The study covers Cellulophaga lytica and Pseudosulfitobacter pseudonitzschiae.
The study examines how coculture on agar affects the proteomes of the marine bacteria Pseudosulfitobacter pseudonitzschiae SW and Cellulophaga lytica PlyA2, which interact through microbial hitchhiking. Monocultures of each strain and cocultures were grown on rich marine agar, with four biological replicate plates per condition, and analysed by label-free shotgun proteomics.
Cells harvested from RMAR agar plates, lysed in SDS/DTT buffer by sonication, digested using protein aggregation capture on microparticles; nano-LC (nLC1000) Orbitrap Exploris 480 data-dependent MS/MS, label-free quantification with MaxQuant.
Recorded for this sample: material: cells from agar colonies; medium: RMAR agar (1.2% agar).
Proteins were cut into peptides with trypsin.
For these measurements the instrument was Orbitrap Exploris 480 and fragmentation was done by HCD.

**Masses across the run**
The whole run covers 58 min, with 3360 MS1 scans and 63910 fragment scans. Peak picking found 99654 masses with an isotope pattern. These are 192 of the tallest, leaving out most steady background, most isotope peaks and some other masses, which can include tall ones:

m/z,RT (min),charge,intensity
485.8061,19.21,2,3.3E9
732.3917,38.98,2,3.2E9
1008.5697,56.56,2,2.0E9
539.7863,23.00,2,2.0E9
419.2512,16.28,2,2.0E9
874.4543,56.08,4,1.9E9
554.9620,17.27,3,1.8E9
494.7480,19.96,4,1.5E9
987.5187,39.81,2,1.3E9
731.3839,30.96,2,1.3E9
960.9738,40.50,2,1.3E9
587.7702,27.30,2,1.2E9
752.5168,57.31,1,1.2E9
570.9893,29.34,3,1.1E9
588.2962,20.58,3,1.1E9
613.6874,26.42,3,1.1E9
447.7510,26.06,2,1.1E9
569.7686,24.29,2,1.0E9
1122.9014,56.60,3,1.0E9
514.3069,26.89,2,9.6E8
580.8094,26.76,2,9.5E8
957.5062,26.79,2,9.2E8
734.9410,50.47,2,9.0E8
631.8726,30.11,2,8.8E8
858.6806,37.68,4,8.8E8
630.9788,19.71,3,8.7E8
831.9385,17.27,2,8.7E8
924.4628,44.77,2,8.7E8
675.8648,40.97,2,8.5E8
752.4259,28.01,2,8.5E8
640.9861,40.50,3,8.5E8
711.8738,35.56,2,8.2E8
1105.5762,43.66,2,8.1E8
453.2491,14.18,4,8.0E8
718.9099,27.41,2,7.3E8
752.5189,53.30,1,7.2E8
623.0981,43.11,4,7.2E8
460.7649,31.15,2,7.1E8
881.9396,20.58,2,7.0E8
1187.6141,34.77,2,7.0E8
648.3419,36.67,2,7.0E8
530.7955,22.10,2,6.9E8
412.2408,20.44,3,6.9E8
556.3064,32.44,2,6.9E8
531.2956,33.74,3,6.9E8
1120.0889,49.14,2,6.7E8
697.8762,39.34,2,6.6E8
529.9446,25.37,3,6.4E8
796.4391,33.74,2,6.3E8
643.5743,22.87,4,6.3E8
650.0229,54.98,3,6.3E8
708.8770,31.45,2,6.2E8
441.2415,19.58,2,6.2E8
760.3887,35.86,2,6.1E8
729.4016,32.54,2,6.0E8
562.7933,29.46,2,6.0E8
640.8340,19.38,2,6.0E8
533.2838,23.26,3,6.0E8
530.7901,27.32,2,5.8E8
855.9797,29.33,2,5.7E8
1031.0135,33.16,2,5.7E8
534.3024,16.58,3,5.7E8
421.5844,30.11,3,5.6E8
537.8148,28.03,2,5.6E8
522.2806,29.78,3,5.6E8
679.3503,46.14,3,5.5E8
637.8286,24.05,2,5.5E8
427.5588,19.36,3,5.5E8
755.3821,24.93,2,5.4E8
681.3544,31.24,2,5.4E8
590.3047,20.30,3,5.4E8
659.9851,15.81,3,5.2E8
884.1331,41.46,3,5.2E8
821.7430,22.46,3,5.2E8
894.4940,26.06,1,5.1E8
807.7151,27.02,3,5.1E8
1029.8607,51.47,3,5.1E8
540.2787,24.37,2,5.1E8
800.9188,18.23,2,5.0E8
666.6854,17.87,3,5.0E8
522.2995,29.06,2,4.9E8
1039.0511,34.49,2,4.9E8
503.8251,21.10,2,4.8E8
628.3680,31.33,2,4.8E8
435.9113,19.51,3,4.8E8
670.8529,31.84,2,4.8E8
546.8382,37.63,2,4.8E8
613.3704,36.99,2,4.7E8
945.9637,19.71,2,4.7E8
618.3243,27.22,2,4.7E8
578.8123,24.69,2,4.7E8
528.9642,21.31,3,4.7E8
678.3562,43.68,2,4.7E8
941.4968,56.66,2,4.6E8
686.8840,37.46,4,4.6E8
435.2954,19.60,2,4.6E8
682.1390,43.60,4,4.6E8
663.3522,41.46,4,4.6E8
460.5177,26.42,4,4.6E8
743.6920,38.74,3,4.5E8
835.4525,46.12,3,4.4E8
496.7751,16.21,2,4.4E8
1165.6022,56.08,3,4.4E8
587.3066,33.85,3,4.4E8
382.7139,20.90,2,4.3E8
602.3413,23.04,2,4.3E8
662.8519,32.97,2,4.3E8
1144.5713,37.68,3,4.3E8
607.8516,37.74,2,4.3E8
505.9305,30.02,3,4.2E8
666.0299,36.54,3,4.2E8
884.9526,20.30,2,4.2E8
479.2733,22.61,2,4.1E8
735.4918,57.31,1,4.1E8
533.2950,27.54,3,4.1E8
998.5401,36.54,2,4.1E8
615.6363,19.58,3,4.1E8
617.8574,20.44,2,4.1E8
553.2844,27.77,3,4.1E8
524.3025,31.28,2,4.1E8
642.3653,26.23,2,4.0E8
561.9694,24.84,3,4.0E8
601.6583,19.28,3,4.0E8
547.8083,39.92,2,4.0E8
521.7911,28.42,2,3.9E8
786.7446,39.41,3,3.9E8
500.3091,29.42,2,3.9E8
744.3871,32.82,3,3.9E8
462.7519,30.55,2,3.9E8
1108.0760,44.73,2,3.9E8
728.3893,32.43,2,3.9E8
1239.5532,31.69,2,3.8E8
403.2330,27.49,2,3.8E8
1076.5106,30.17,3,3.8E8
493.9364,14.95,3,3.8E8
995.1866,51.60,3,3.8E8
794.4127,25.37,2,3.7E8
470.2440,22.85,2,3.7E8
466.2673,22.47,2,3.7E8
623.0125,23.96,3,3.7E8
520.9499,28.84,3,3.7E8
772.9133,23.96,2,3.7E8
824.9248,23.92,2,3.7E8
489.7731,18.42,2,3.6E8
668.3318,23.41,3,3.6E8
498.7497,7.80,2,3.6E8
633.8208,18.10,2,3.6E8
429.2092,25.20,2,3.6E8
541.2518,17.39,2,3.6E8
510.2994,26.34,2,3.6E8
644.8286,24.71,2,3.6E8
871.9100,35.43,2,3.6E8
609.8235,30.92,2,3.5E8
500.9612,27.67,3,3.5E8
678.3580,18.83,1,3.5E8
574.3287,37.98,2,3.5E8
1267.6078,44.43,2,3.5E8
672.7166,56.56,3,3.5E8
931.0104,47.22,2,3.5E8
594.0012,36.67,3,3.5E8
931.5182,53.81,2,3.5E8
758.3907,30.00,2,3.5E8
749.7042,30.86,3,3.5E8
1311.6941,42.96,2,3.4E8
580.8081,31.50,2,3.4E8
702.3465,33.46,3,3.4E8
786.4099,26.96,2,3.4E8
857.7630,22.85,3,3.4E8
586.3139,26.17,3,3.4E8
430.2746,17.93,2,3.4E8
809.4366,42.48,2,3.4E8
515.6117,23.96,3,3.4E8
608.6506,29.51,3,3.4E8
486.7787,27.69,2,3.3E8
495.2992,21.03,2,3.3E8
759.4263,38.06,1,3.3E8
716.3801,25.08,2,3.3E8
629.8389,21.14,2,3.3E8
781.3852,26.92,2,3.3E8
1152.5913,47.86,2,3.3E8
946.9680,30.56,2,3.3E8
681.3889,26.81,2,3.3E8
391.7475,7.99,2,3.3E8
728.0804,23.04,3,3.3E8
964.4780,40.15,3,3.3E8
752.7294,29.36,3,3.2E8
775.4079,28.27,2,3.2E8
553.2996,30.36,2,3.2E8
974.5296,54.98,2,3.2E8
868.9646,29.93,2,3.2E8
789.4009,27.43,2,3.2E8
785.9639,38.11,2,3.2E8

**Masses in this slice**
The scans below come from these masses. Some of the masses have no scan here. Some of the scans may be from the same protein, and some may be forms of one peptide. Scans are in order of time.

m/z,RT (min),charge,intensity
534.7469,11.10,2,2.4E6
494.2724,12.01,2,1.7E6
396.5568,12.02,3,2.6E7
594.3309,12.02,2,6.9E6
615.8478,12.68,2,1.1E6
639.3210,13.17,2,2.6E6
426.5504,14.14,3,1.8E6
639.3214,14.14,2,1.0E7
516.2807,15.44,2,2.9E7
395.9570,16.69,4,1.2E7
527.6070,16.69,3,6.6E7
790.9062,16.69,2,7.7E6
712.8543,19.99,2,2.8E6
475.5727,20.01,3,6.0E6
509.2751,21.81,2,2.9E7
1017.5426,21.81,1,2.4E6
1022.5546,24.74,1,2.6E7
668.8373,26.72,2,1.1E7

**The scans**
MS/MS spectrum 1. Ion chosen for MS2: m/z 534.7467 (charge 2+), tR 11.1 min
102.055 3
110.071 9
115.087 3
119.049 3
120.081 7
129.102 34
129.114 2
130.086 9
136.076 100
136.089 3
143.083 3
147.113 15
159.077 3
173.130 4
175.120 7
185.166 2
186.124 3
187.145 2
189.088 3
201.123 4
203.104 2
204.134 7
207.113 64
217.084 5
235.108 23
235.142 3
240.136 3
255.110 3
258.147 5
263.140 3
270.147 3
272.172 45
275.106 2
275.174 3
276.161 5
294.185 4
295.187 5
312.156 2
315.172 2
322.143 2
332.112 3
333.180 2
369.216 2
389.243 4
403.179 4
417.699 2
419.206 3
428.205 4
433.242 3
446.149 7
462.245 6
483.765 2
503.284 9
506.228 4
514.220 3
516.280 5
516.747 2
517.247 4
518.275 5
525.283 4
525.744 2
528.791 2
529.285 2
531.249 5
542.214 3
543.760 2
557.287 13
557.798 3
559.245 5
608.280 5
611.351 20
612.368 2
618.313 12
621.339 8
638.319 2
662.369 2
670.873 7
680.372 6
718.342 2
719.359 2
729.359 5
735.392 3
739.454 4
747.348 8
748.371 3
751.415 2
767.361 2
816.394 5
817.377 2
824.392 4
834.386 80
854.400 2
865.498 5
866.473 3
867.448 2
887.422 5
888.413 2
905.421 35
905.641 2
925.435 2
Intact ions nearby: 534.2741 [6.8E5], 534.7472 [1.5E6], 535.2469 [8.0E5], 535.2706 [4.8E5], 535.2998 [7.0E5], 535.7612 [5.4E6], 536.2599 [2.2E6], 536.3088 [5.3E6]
Marked peaks: 147.11 (y1 +K), 389.24 (y3 +IE), 503.28 (y4 +N), 618.31 (y5 +D), 747.35 (y6 +E), 834.39 (y7 +S), 417.70 (y7++), 905.42 (y8 +A), 235.11 (b2 +YA), 322.14 (b3 +S), 129.10 (y1-H2O), 130.09 (y1-NH3), 258.15 (y2-H2O), 887.42 (y8-H2O), 207.11 (a2), 525.74 (prec-H2O++), 159.08 (internal-AS), 189.09 (internal-SE-CO), 217.08 (internal-SE), 332.11 (internal-SED), 102.06 (immonium E), 136.08 (immonium Y)
Call: YASEDNIEK (prob. 99%)

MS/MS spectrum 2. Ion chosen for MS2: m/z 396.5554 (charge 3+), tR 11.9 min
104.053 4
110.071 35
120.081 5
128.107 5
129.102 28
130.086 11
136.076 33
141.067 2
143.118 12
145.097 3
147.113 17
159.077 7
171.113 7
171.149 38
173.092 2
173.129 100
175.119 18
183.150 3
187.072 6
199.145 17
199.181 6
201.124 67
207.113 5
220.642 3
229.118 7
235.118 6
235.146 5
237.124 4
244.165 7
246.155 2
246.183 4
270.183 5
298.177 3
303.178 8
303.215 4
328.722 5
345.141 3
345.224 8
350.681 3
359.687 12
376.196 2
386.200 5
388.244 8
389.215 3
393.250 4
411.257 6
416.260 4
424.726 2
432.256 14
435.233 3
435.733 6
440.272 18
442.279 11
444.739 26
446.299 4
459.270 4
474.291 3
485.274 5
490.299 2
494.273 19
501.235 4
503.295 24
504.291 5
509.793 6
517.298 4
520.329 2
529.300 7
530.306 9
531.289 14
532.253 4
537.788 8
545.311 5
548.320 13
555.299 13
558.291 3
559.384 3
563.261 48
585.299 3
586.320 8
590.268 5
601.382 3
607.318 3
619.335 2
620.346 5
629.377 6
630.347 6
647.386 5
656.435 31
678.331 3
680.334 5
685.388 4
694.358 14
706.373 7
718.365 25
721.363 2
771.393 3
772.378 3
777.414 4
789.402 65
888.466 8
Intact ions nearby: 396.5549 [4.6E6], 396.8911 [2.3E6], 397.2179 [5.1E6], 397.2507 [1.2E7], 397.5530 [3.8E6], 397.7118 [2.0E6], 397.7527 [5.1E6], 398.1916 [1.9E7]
Marked peaks: 175.12 (y1 +R), 303.22 (y2 +K), 440.27 (y3 +H), 220.64 (y3++), 555.30 (y4 +D), 718.37 (y5 +Y), 359.69 (y5++), 789.40 (y6 +A), 888.47 (y7 +V), 444.74 (y7++), 494.27 (y8++ +V), 201.12 (b2 +SI), 350.68 (y5-H2O++), 771.39 (y6-H2O), 772.38 (y6-NH3), 386.20 (y6-H2O++), 435.73 (y7-H2O++), 173.13 (a2), 143.12 (internal-VA-CO), 171.11 (internal-VA), 171.15 (internal-VV-CO), 199.15 (internal-VV), 270.18 (internal-VVA), 110.07 (immonium H), 136.08 (immonium Y)
Call: SIVVAYDHKR (prob. 99%)
Further peaks fit a co-eluting peptide: HPISIVK [z=2] - 147.11 (y1), 235.12 (b2), 246.18 (y2), 435.23 (b4), 446.30 (y4), 548.32 (b5), 559.38 (y5), 647.39 (b6), 656.44 (y6)

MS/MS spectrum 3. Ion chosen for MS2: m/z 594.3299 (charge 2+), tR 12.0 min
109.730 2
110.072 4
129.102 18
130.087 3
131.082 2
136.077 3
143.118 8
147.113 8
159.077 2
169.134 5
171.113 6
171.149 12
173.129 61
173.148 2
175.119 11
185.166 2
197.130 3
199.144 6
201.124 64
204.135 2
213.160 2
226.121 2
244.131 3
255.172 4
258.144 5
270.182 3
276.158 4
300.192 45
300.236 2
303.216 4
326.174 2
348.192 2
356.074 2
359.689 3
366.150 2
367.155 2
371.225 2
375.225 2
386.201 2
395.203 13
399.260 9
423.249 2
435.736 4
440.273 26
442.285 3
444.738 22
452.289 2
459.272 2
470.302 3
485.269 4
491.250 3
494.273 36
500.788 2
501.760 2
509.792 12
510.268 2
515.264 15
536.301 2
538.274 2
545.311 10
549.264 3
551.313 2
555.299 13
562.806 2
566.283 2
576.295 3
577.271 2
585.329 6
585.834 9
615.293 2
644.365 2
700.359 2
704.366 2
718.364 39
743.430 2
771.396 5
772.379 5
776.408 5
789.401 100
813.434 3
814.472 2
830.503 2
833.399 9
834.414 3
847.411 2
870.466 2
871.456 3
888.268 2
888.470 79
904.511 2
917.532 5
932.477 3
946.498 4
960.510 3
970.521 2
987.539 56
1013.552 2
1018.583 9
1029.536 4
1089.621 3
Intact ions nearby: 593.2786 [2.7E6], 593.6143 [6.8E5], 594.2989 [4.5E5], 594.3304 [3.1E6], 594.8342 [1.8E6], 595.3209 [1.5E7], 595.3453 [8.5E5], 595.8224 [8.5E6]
Same neutral mass as scan 2, in a different charge state and at about the same time. The peaks in common include that scan's y3, y4, y5, y5++, y6, y7, y7++ and y8++.
Marked peaks: 175.12 (y1 +R), 303.22 (y2 +K), 440.27 (y3 +H), 555.30 (y4 +D), 718.36 (y5 +Y), 359.69 (y5++), 789.40 (y6 +A), 395.20 (y6++), 888.47 (y7 +V), 444.74 (y7++), 987.54 (y8 +V), 494.27 (y8++), 201.12 (b2 +SI), 300.19 (b3 +V), 399.26 (b4 +V), 470.30 (b5 +A), 1013.55 (b9), 423.25 (y3-NH3), 538.27 (y4-NH3), 700.36 (y5-H2O), 771.40 (y6-H2O), 772.38 (y6-NH3), 386.20 (y6-H2O++), 870.47 (y7-H2O), 435.74 (y7-H2O++), 485.27 (y8-H2O++), 452.29 (b5-H2O), 173.13 (a2), 585.33 (prec-H2O++), 171.15 (internal-VV-CO), 185.17 (internal-IV-CO), 199.14 (internal-VV), 213.16 (internal-IV), 270.18 (internal-VVA), 110.07 (immonium H), 136.08 (immonium Y)
Call: SIVVAYDHKR (prob. 99%)
Further peaks fit a co-eluting peptide: VATSDKIVVEK [z=2] - 147.11 (y1), 171.11 (b2), 276.16 (y2), 375.23 (y3), 814.47 (b8), 830.50 (y7), 917.53 (y8), 1018.58 (y9), 1089.62 (y10)

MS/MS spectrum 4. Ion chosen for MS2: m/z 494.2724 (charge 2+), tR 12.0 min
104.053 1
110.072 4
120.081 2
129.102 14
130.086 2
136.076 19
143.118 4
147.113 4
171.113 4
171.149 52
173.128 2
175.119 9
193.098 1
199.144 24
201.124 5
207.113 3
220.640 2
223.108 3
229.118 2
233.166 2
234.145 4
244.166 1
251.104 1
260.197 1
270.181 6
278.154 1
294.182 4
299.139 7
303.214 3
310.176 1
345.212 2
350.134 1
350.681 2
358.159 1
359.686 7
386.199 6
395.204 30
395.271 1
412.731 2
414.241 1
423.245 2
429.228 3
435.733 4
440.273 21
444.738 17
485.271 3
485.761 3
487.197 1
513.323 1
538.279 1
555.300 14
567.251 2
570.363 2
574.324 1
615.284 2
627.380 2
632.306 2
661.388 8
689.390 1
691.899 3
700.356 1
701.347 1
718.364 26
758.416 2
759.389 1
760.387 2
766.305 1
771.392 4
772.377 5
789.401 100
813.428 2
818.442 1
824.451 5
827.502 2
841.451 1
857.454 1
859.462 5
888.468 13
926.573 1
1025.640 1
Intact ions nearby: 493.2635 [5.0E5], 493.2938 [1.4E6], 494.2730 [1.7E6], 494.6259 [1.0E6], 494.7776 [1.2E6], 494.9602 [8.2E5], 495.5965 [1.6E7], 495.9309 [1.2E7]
Compared with scan 2, the neutral mass is about 200.11 Da lighter. Recurring here: that scan's y2, y3, y4, y5, y5++, y6, y7 and y7++.
Marked peaks: 175.12 (y1 +R), 303.21 (y2 +K), 440.27 (y3 +H), 555.30 (y4 +D), 278.15 (y4++), 718.36 (y5 +Y), 359.69 (y5++), 789.40 (y6 +A), 395.20 (y6++), 888.47 (y7 +V), 444.74 (y7++), 199.14 (b2 +VV), 270.18 (b3 +A), 813.43 (b7), 423.25 (y3-NH3), 538.28 (y4-NH3), 700.36 (y5-H2O), 350.68 (y5-H2O++), 771.39 (y6-H2O), 772.38 (y6-NH3), 386.20 (y6-H2O++), 435.73 (y7-H2O++), 171.15 (a2), 485.27 (prec-H2O++), 485.76 (prec-NH3++), 143.12 (internal-VA-CO), 171.11 (internal-VA), 350.13 (internal-AYD), 487.20 (internal-AYDH), 110.07 (immonium H), 136.08 (immonium Y)
Call: VVAYDHKR (prob. 99%)

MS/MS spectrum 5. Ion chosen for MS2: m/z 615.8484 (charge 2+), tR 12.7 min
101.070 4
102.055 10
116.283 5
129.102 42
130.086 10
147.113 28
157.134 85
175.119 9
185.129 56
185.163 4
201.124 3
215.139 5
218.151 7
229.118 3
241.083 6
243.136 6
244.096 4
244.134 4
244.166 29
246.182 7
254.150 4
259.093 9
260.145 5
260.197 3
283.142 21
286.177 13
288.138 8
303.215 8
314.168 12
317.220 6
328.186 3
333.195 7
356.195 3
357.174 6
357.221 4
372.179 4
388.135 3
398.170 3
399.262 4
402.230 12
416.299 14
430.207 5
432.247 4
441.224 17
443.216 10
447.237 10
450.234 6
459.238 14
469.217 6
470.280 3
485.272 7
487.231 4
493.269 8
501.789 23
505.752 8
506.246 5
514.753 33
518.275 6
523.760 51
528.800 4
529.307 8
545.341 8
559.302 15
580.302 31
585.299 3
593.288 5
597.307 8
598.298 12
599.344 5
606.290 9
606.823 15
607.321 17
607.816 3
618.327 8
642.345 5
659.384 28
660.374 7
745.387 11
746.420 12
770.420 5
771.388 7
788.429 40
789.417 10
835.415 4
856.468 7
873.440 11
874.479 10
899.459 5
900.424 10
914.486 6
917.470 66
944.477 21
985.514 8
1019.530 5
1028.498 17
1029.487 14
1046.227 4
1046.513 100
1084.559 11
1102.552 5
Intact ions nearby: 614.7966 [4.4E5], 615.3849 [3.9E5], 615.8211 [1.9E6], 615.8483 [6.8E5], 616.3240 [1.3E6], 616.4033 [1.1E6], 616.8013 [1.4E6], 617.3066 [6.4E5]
Marked peaks: 147.11 (y1 +K), 246.18 (y2 +V), 317.22 (y3 +A), 432.25 (y4 +D), 618.33 (y5 +W), 746.42 (y6 +K), 874.48 (y7 +Q), 501.79 (y8++ +K), 559.30 (y9++ +D), 229.12 (b2 +LD), 485.27 (b4 +KQ), 914.49 (b7 +KWD), 985.51 (b8 +A), 129.10 (y1-H2O), 130.09 (y1-NH3), 856.47 (y7-H2O), 493.27 (y8-NH3++), 201.12 (a2), 101.07 (immonium Q)
Call: LDKQKWDAVK (prob. 99%)

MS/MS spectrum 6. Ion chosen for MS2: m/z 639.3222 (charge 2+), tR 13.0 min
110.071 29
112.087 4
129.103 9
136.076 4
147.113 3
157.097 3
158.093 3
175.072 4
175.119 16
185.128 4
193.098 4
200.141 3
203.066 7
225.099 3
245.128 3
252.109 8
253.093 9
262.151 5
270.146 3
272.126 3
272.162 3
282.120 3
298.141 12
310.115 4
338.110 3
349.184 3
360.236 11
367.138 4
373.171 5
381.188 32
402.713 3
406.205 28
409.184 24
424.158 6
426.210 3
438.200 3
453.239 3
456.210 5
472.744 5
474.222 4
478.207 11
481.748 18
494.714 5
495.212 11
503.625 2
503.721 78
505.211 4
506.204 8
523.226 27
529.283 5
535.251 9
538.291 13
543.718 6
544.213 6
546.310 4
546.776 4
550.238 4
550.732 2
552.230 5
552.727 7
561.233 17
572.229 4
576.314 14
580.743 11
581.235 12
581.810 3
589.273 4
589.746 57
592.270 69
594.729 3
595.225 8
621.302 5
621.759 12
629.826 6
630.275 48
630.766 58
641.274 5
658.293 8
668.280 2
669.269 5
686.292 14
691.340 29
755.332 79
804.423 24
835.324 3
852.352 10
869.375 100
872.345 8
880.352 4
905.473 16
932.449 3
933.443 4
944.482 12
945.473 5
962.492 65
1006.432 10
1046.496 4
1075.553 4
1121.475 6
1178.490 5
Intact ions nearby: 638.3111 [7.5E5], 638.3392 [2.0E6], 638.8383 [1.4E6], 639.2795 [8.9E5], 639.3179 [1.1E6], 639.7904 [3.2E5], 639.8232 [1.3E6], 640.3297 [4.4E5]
Marked peaks: 175.12 (y1 +R), 360.24 (y3 +GK), 576.31 (y5 +TD), 691.34 (y6 +D), 804.42 (y7 +I), 402.71 (y7++), 905.47 (y8 +T), 453.24 (y8++), 962.49 (y9 +G), 481.75 (y9++), 538.29 (y10++ +I), 581.81 (y11++ +S), 203.07 (b2 +DS), 373.17 (b4 +IG), 474.22 (b5 +T), 158.09 (y1-NH3), 944.48 (y9-H2O), 945.47 (y9-NH3), 472.74 (y9-H2O++), 529.28 (y10-H2O++), 298.14 (b3-H2O), 456.21 (b5-H2O), 175.07 (a2), 272.16 (internal-IGT), 112.09 (immonium R-NH3)
Call: DSIGTIDTDGKR (prob. 99%)

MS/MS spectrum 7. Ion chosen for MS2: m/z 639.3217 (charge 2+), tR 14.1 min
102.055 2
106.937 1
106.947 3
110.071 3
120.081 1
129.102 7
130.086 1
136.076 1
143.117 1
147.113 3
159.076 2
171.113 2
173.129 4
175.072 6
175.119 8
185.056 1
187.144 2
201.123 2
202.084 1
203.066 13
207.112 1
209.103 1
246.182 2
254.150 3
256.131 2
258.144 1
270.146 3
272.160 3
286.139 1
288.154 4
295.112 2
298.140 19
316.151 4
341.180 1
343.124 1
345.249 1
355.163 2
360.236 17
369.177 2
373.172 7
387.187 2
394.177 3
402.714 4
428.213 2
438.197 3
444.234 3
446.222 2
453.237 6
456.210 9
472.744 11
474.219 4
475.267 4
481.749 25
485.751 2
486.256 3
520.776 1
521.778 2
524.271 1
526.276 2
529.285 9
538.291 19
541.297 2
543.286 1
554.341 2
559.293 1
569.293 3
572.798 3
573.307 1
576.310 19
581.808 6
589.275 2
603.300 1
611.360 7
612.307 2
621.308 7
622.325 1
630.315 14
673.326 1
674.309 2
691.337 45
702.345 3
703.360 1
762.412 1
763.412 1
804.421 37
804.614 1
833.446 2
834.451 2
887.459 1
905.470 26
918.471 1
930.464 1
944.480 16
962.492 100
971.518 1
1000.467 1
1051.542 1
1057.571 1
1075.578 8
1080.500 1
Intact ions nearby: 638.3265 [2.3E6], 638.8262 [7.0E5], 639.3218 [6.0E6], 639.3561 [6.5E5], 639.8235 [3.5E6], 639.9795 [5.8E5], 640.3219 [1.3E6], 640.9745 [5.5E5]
Same precursor as scan 6. Shared peaks include scan 6's y7, y7++, y8, y8++, y9, y9++, y10++ and y11++.
Marked peaks: 175.12 (y1 +R), 360.24 (y3 +GK), 475.27 (y4 +D), 576.31 (y5 +T), 691.34 (y6 +D), 804.42 (y7 +I), 402.71 (y7++), 905.47 (y8 +T), 453.24 (y8++), 962.49 (y9 +G), 481.75 (y9++), 1075.58 (y10 +I), 538.29 (y10++), 581.81 (y11++ +S), 203.07 (b2 +DS), 316.15 (b3 +I), 373.17 (b4 +G), 474.22 (b5 +T), 673.33 (y6-H2O), 674.31 (y6-NH3), 887.46 (y8-H2O), 444.23 (y8-H2O++), 944.48 (y9-H2O), 472.74 (y9-H2O++), 1057.57 (y10-H2O), 529.29 (y10-H2O++), 572.80 (y11-H2O++), 185.06 (b2-H2O), 298.14 (b3-H2O), 355.16 (b4-H2O), 456.21 (b5-H2O), 569.29 (b6-H2O), 175.07 (a2), 288.15 (a3), 446.22 (a5), 630.32 (prec-H2O++), 143.12 (internal-IG-CO), 159.08 (internal-GT), 171.11 (internal-IG), 173.13 (internal-SI-CO), 201.12 (internal-SI), 254.15 (internal-IGT-H2O), 258.14 (internal-SIG), 272.16 (internal-IGT), 387.19 (internal-GTID)
Call: DSIGTIDTDGKR (prob. 99%)

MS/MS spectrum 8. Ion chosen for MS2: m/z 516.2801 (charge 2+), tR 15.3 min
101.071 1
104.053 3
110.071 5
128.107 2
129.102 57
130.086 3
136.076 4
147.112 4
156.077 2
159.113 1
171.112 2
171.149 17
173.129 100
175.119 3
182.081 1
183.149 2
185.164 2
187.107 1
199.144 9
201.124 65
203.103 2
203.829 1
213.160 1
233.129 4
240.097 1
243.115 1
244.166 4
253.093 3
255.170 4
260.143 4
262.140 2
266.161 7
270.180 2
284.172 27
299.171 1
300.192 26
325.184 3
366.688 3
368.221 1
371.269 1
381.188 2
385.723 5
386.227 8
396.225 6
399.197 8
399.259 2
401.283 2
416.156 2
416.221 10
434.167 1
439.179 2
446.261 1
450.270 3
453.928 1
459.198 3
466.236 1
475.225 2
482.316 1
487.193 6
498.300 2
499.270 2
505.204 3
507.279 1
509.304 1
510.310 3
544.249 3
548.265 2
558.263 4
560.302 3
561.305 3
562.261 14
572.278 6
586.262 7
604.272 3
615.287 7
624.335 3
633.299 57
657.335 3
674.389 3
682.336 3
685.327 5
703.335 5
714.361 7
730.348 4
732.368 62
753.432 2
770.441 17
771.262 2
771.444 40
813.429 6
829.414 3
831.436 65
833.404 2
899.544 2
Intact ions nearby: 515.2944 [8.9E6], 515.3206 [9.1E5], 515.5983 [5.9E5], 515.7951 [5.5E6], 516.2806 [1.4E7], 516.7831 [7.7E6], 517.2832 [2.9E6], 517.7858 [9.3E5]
Relative to scan 2, this peptide measures about 156.10 Da lighter. Shared peaks include scan 2's b2. Shifted by that mass: that scan's y2 to 147.11 (y1 here), y3 to 284.17 (y2 here), y4 to 399.20 (y3 here), y5 to 562.26 (y4 here), y6 to 633.30 (y5 here).
Marked peaks: 147.11 (y1 +K), 284.17 (y2 +H), 399.20 (y3 +D), 562.26 (y4 +Y), 633.30 (y5 +A), 732.37 (y6 +V), 366.69 (y6++), 831.44 (y7 +V), 416.22 (y7++), 201.12 (b2 +SI), 300.19 (b3 +V), 399.26 (b4 +V), 129.10 (y1-H2O), 130.09 (y1-NH3), 266.16 (y2-H2O), 381.19 (y3-H2O), 544.25 (y4-H2O), 615.29 (y5-H2O), 714.36 (y6-H2O), 813.43 (y7-H2O), 173.13 (a2), 507.28 (prec-H2O++), 171.11 (internal-VA), 171.15 (internal-VV-CO), 185.16 (internal-IV-CO), 199.14 (internal-VV), 213.16 (internal-IV), 253.09 (internal-DH), 270.18 (internal-VVA), 416.16 (internal-YDH), 487.19 (internal-AYDH), 110.07 (immonium H), 136.08 (immonium Y)
Call: SIVVAYDHK (prob. 99%)

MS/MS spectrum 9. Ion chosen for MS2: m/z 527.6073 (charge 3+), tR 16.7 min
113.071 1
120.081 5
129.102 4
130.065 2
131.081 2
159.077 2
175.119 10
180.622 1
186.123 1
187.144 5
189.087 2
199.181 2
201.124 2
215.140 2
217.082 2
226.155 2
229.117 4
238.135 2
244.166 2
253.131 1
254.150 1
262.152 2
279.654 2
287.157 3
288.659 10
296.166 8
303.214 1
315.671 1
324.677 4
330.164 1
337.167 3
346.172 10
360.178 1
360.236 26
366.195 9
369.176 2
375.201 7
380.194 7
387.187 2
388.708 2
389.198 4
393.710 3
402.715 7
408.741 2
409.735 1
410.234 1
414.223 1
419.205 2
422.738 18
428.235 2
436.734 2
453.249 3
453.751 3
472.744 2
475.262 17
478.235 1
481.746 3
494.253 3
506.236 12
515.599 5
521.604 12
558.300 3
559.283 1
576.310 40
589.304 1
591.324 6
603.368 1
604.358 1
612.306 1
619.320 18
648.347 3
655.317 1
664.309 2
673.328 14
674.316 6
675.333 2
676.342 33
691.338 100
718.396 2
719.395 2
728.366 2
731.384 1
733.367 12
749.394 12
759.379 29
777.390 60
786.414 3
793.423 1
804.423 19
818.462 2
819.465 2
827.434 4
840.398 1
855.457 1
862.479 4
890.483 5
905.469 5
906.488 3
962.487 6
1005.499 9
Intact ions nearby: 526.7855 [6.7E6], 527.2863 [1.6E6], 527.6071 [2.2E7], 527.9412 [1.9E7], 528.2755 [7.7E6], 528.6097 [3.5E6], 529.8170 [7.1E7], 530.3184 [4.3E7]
Compared with scan 6, the neutral mass is about 303.17 Da heavier. The peaks in common include scan 6's y3, y5, y6, y7, y7++, y8, y9 and y9++. Moved by the same mass: that scan's b2 to 506.24 (b4 here), b4 to 676.34 (b6 here), b5 to 777.39 (b7 here).
Marked peaks: 175.12 (y1 +R), 303.21 (y2 +K), 360.24 (y3 +G), 180.62 (y3++), 475.26 (y4 +D), 238.14 (y4++), 576.31 (y5 +T), 288.66 (y5++), 691.34 (y6 +D), 346.17 (y6++), 804.42 (y7 +I), 402.72 (y7++), 905.47 (y8 +T), 962.49 (y9 +G), 481.75 (y9++), 419.21 (b3 +FRD), 506.24 (b4 +S), 619.32 (b5 +I), 676.34 (b6 +G), 777.39 (b7 +T), 389.20 (b7++), 1005.50 (b9 +ID), 558.30 (y5-H2O), 559.28 (y5-NH3), 279.65 (y5-H2O++), 673.33 (y6-H2O), 674.32 (y6-NH3), 337.17 (y6-H2O++), 786.41 (y7-H2O), 393.71 (y7-H2O++), 472.74 (y9-H2O++), 330.16 (b6-NH3++), 759.38 (b7-H2O), 380.19 (b7-H2O++), 436.73 (b8-H2O++), 494.25 (b9-H2O++), 591.32 (a5), 648.35 (a6), 749.39 (a7), 521.60 (prec-H2O+++), 131.08 (internal-GT-CO), 159.08 (internal-GT), 186.12 (internal-GK), 187.14 (internal-TI-CO), 189.09 (internal-DT-CO), 201.12 (internal-SI), 215.14 (internal-TI), 217.08 (internal-DT), 229.12 (internal-ID), 387.19 (internal-GTID), 120.08 (immonium F)
Call: FRDSIGTIDTDGKR (prob. 99%)

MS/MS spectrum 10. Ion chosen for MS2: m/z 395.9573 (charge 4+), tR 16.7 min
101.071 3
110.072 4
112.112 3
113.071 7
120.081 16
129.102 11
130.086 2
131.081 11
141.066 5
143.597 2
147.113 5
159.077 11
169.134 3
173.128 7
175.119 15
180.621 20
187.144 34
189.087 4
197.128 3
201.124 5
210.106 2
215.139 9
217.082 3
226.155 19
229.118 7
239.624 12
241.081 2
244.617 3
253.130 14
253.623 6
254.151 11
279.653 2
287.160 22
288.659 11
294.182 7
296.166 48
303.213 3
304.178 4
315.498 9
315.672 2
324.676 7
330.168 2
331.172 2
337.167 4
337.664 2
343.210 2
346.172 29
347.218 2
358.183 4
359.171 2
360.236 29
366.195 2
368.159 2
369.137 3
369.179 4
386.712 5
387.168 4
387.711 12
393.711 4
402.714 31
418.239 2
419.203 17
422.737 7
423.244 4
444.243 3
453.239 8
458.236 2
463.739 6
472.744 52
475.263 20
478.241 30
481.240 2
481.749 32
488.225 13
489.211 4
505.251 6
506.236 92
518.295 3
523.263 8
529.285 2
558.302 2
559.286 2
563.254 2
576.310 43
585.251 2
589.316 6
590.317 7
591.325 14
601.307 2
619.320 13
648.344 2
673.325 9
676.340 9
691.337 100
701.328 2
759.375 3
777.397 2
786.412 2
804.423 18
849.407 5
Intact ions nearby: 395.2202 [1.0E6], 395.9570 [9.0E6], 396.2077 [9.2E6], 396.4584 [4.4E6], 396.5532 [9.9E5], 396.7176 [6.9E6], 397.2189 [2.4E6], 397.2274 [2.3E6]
The same neutral mass as scan 9, in a different charge state and at about the same time. Recurring here: that scan's y4, y5, y5++, y6, y6++, y7, y7++ and y9++.
Marked peaks: 175.12 (y1 +R), 303.21 (y2 +K), 360.24 (y3 +G), 180.62 (y3++), 475.26 (y4 +D), 576.31 (y5 +T), 288.66 (y5++), 691.34 (y6 +D), 346.17 (y6++), 804.42 (y7 +I), 402.71 (y7++), 453.24 (y8++ +T), 481.75 (y9++ +G), 304.18 (b2 +FR), 419.20 (b3 +D), 210.11 (b3++), 506.24 (b4 +S), 253.62 (b4++), 619.32 (b5 +I), 676.34 (b6 +G), 777.40 (b7 +T), 143.60 (y2-NH3++), 343.21 (y3-NH3), 458.24 (y4-NH3), 558.30 (y5-H2O), 559.29 (y5-NH3), 279.65 (y5-H2O++), 673.33 (y6-H2O), 337.17 (y6-H2O++), 786.41 (y7-H2O), 393.71 (y7-H2O++), 472.74 (y9-H2O++), 529.29 (y10-H2O++), 488.23 (b4-H2O), 489.21 (b4-NH3), 244.62 (b4-H2O++), 601.31 (b5-H2O), 759.38 (b7-H2O), 478.24 (a4), 591.33 (a5), 648.34 (a6), 131.08 (internal-GT-CO), 141.07 (internal-GT-H2O), 159.08 (internal-GT), 173.13 (internal-SI-CO), 187.14 (internal-TI-CO), 189.09 (internal-DT-CO), 197.13 (internal-TI-H2O), 201.12 (internal-SI), 215.14 (internal-TI), 217.08 (internal-DT), 229.12 (internal-ID), 330.17 (internal-TID), 120.08 (immonium F)
Call: FRDSIGTIDTDGKR (prob. 99%)

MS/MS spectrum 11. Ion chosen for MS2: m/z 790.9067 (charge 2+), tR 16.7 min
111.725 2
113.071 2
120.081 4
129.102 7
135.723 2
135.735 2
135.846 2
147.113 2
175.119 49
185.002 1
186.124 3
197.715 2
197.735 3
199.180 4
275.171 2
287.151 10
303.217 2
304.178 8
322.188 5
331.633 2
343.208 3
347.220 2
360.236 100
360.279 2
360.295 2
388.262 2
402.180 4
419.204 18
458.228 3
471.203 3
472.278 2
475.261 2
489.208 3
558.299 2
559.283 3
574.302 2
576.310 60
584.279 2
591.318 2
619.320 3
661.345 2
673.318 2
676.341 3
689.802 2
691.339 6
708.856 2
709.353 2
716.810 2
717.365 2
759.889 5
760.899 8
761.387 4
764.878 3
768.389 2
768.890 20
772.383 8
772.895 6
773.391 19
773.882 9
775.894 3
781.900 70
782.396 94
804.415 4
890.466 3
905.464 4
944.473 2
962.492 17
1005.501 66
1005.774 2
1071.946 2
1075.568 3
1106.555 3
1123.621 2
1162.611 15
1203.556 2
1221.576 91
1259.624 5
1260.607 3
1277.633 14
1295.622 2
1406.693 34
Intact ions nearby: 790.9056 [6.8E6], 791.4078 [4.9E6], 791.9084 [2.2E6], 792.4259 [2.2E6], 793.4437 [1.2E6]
The same neutral mass as scan 9, in a different charge state and at about the same time. Recurring here: scan 9's y2, y3, y4, y5, y6, y7, y8 and y9.
Marked peaks: 175.12 (y1 +R), 303.22 (y2 +K), 360.24 (y3 +G), 475.26 (y4 +D), 576.31 (y5 +T), 691.34 (y6 +D), 804.42 (y7 +I), 905.46 (y8 +T), 962.49 (y9 +G), 1075.57 (y10 +I), 1162.61 (y11 +S), 1277.63 (y12 +D), 717.37 (y13++ +R), 304.18 (b2 +FR), 419.20 (b3 +D), 619.32 (b5 +SI), 676.34 (b6 +G), 890.47 (b8 +TI), 1005.50 (b9 +D), 1106.56 (b10 +T), 1221.58 (b11 +D), 1406.69 (b13 +GK), 343.21 (y3-NH3), 558.30 (y5-H2O), 559.28 (y5-NH3), 673.32 (y6-H2O), 944.47 (y9-H2O), 1259.62 (y12-H2O), 708.86 (y13-NH3++), 287.15 (b2-NH3), 402.18 (b3-NH3), 489.21 (b4-NH3), 1203.56 (b11-H2O), 781.90 (prec-H2O++), 782.40 (prec-NH3++), 186.12 (internal-GK), 120.08 (immonium F), 709.35 (y13-NH3++ isotope)
Call: FRDSIGTIDTDGKR (prob. 99%)

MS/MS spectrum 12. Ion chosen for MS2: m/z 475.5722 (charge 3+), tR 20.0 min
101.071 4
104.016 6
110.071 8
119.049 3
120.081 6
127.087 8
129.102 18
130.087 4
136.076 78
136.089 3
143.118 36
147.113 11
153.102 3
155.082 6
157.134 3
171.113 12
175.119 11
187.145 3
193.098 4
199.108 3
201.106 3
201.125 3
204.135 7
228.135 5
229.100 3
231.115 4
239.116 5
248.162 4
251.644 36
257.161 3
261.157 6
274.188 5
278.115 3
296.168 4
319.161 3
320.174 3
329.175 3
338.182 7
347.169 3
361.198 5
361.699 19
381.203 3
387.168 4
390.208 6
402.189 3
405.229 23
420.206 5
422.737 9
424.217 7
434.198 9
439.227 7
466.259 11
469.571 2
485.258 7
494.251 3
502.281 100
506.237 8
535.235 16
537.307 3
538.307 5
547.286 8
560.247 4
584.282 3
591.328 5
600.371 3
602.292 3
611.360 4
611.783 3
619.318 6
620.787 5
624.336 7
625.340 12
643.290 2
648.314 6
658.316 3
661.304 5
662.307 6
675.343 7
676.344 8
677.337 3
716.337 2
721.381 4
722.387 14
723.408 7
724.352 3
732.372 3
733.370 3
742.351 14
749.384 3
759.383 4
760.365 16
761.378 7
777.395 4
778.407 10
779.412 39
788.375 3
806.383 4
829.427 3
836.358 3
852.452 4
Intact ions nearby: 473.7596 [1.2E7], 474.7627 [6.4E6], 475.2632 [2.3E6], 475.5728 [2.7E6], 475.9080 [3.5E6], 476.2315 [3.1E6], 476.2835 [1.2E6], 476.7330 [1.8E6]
Compared with scan 11, the neutral mass is about 156.10 Da lighter. Recurring here: scan 11's b5 and b6. Shifted by that mass: scan 11's y2 to 147.11 (y1 here), y3 to 204.14 (y2 here), y4 to 319.16 (y3 here), y5 to 420.21 (y4 here), y6 to 535.24 (y5 here).
Marked peaks: 147.11 (y1 +K), 204.14 (y2 +G), 319.16 (y3 +D), 420.21 (y4 +T), 535.24 (y5 +D), 648.31 (y6 +I), 806.38 (y8 +GT), 506.24 (b4), 619.32 (b5 +I), 676.34 (b6 +G), 777.40 (b7 +T), 129.10 (y1-H2O), 130.09 (y1-NH3), 788.38 (y8-H2O), 602.29 (b5-NH3), 759.38 (b7-H2O), 760.37 (b7-NH3), 494.25 (b9-H2O++), 591.33 (a5), 469.57 (prec-H2O+++), 120.08 (immonium F)
Call: FRDSIGTIDTDGK (prob. 90%)

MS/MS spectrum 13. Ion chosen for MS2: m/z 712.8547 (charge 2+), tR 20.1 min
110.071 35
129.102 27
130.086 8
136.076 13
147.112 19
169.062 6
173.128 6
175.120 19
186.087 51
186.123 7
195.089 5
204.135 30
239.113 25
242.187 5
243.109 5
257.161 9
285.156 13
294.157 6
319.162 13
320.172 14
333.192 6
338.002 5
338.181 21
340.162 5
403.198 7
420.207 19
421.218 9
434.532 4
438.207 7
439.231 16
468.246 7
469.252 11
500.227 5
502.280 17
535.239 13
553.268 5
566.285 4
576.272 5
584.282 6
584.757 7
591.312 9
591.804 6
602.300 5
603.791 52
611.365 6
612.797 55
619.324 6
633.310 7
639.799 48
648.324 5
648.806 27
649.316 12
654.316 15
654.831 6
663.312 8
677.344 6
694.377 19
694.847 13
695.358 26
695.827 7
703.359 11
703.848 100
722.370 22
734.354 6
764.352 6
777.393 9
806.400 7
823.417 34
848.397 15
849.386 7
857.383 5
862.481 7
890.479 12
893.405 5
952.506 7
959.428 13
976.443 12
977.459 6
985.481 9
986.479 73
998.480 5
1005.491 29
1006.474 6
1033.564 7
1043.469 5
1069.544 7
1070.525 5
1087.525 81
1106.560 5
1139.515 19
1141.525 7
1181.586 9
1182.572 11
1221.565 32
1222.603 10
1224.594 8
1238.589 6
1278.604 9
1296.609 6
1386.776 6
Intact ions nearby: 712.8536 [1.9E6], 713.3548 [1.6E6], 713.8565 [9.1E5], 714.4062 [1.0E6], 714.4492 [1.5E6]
Same neutral mass as scan 12, at another charge and at about the same time. The peaks in common include scan 12's b7, y1, y2, y3, y4, y5, y6 and y8.
Marked peaks: 147.11 (y1 +K), 204.14 (y2 +G), 319.16 (y3 +D), 420.21 (y4 +T), 535.24 (y5 +D), 648.32 (y6 +I), 806.40 (y8 +GT), 619.32 (b5), 777.39 (b7 +GT), 890.48 (b8 +I), 1005.49 (b9 +D), 1106.56 (b10 +T), 1221.57 (b11 +D), 1278.60 (b12 +G), 639.80 (b12++), 129.10 (y1-H2O), 130.09 (y1-NH3), 186.12 (y2-H2O), 602.30 (b5-NH3), 862.48 (a8), 703.85 (prec-H2O++)
Call: FRDSIGTIDTDGK (prob. 99%)

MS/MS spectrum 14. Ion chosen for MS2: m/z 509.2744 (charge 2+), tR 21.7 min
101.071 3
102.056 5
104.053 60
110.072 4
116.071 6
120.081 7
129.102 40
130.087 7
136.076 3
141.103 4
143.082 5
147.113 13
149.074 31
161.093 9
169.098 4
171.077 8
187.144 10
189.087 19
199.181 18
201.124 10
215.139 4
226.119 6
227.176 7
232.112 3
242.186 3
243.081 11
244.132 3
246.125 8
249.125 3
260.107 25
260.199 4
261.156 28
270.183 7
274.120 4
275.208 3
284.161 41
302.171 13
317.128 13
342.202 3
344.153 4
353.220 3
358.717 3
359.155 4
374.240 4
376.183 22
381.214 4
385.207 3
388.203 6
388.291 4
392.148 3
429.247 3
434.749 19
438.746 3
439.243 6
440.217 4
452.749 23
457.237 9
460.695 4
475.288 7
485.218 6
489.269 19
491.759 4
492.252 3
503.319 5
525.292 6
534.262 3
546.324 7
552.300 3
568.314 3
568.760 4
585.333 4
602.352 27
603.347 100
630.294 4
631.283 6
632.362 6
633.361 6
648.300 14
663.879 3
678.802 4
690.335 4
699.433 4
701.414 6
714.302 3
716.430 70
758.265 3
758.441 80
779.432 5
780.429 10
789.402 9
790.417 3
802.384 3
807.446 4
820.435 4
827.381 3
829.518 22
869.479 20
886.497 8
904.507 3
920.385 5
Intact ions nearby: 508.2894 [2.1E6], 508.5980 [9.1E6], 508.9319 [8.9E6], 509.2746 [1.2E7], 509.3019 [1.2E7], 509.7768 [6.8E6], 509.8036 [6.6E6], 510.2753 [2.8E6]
Marked peaks: 147.11 (y1 +K), 261.16 (y2 +N), 376.18 (y3 +D), 489.27 (y4 +L), 602.35 (y5 +L), 701.41 (y6 +V), 758.44 (y7 +G), 886.50 (y8 +Q), 260.11 (b2 +MQ), 317.13 (b3 +G), 129.10 (y1-H2O), 130.09 (y1-NH3), 244.13 (y2-NH3), 359.16 (y3-NH3), 869.48 (y8-NH3), 434.75 (y8-H2O++), 243.08 (b2-NH3), 232.11 (a2), 270.18 (internal-GVL), 342.20 (internal-LLD), 101.07 (immonium Q), 104.05 (immonium M)
Call: MQGVLLDNK (prob. 99%)
Further peaks fit a co-eluting peptide: STIIGATNLK [z=2] - 189.09 (b2), 260.20 (y2), 302.17 (b3), 374.24 (y3), 475.29 (y4), 546.32 (y5), 603.35 (y6), 716.43 (y7), 829.52 (y8)

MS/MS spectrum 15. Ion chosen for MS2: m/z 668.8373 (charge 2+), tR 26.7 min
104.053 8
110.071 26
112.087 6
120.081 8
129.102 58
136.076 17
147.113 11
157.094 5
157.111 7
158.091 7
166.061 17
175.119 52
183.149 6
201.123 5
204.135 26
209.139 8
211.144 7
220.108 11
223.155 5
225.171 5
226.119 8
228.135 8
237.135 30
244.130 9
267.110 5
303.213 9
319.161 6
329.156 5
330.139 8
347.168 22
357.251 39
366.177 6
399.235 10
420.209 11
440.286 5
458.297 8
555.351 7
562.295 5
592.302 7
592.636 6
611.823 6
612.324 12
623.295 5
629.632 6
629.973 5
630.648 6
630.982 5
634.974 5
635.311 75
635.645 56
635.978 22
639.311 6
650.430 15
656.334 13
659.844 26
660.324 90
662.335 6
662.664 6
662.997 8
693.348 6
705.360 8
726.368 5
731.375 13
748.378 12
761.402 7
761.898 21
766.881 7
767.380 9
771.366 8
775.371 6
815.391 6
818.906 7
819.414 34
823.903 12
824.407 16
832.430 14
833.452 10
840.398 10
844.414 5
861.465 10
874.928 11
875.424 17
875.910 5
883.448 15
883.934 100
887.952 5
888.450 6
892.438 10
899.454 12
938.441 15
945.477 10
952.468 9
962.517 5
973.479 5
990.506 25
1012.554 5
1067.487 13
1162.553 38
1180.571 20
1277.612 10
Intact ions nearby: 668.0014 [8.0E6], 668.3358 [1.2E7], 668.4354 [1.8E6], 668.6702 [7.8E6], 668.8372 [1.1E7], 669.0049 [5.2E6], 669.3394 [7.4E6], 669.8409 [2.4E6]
Marked peaks: 175.12 (y1 +R), 347.17 (y3 +GD), 775.37 (y6 +WIE), 938.44 (y7 +Y), 1067.49 (y8 +E), 1180.57 (y9 +I), 399.24 (b3 +RIE), 562.30 (b4 +Y), 748.38 (b5 +W), 861.47 (b6 +I), 990.51 (b7 +E), 1162.55 (b9 +GD), 158.09 (y1-NH3), 329.16 (y3-H2O), 330.14 (y3-NH3), 366.18 (b5-NH3++), 973.48 (b7-NH3), 962.52 (a7), 660.32 (prec-NH3++), 112.09 (immonium R-NH3), 136.08 (immonium Y)
Call: RIEYWIEGDR (prob. 99%)

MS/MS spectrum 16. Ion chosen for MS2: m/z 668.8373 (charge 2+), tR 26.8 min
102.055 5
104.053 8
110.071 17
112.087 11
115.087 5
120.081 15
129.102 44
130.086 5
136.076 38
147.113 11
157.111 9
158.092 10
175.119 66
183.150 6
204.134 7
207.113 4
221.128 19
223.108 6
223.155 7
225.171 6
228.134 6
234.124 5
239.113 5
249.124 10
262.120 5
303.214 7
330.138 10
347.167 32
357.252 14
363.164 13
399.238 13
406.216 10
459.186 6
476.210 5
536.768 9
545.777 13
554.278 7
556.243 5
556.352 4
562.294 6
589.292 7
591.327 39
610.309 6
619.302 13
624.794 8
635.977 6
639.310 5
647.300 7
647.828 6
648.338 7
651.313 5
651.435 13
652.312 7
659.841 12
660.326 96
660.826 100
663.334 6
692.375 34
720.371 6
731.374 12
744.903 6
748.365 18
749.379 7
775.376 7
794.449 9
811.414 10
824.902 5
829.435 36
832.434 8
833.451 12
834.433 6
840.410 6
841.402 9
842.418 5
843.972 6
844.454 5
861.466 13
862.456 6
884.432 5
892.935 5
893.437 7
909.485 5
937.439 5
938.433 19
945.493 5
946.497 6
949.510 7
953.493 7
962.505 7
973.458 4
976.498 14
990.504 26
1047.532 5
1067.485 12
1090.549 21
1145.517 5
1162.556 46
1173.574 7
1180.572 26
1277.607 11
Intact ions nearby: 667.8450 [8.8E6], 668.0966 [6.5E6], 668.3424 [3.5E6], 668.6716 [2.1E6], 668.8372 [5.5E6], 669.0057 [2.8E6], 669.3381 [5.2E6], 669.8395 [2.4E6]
The same precursor as scan 15 and at about the same time. Shared peaks include scan 15's b7, b9, y1, y3, y6, y7, y8 and y9.
Marked peaks: 175.12 (y1 +R), 347.17 (y3 +GD), 476.21 (y4 +E), 589.29 (y5 +I), 775.38 (y6 +W), 938.43 (y7 +Y), 1067.49 (y8 +E), 1180.57 (y9 +I), 399.24 (b3 +RIE), 562.29 (b4 +Y), 748.37 (b5 +W), 861.47 (b6 +I), 990.50 (b7 +E), 1047.53 (b8 +G), 1162.56 (b9 +D), 158.09 (y1-NH3), 330.14 (y3-NH3), 459.19 (y4-NH3), 1145.52 (b9-NH3), 962.51 (a7), 659.84 (prec-H2O++), 660.33 (prec-NH3++), 102.06 (immonium E), 112.09 (immonium R-NH3), 136.08 (immonium Y), 660.83 (prec-NH3++ isotope)
Call: RIEYWIEGDR (prob. 99%)

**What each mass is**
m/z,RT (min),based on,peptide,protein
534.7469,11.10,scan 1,YASEDNIEK,Cytochrome c oxidase accessory protein CcoG (F0REA0)
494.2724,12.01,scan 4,VVAYDHKR,Cytochrome c oxidase accessory protein CcoG (F0REA0)
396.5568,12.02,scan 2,SIVVAYDHKR,Cytochrome c oxidase accessory protein CcoG (F0REA0)
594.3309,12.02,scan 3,SIVVAYDHKR,Cytochrome c oxidase accessory protein CcoG (F0REA0)
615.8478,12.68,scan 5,LDKQKWDAVK,Cytochrome c oxidase accessory protein CcoG (F0REA0)
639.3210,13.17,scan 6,DSIGTIDTDGKR,Cytochrome c oxidase accessory protein CcoG (F0REA0)
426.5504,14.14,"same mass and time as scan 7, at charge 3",DSIGTIDTDGKR,Cytochrome c oxidase accessory protein CcoG (F0REA0)
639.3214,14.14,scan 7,DSIGTIDTDGKR,Cytochrome c oxidase accessory protein CcoG (F0REA0)
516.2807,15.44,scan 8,SIVVAYDHK,Cytochrome c oxidase accessory protein CcoG (F0REA0)
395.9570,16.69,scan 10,FRDSIGTIDTDGKR,Cytochrome c oxidase accessory protein CcoG (F0REA0)
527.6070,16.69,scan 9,FRDSIGTIDTDGKR,Cytochrome c oxidase accessory protein CcoG (F0REA0)
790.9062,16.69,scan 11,FRDSIGTIDTDGKR,Cytochrome c oxidase accessory protein CcoG (F0REA0)
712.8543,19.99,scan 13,FRDSIGTIDTDGK,Cytochrome c oxidase accessory protein CcoG (F0REA0)
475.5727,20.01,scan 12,FRDSIGTIDTDGK,Cytochrome c oxidase accessory protein CcoG (F0REA0)
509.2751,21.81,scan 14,MQGVLLDNK,Cytochrome c oxidase accessory protein CcoG (F0REA0)
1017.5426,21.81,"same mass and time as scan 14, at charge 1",MQGVLLDNK,Cytochrome c oxidase accessory protein CcoG (F0REA0)
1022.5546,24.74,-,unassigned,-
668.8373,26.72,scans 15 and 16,RIEYWIEGDR,Cytochrome c oxidase accessory protein CcoG (F0REA0)

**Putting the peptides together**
- Scans 1, 2, 3, 4, 5, 6, 7, 8, 9, 10, 11, 12, 13, 14, 15 and 16: 10 peptides of Cytochrome c oxidase accessory protein CcoG (Celly_2053, F0REA0). These scans cover residues 7-20, 124-133, 139-148, 226-244 and 318-326 of its 471 residues.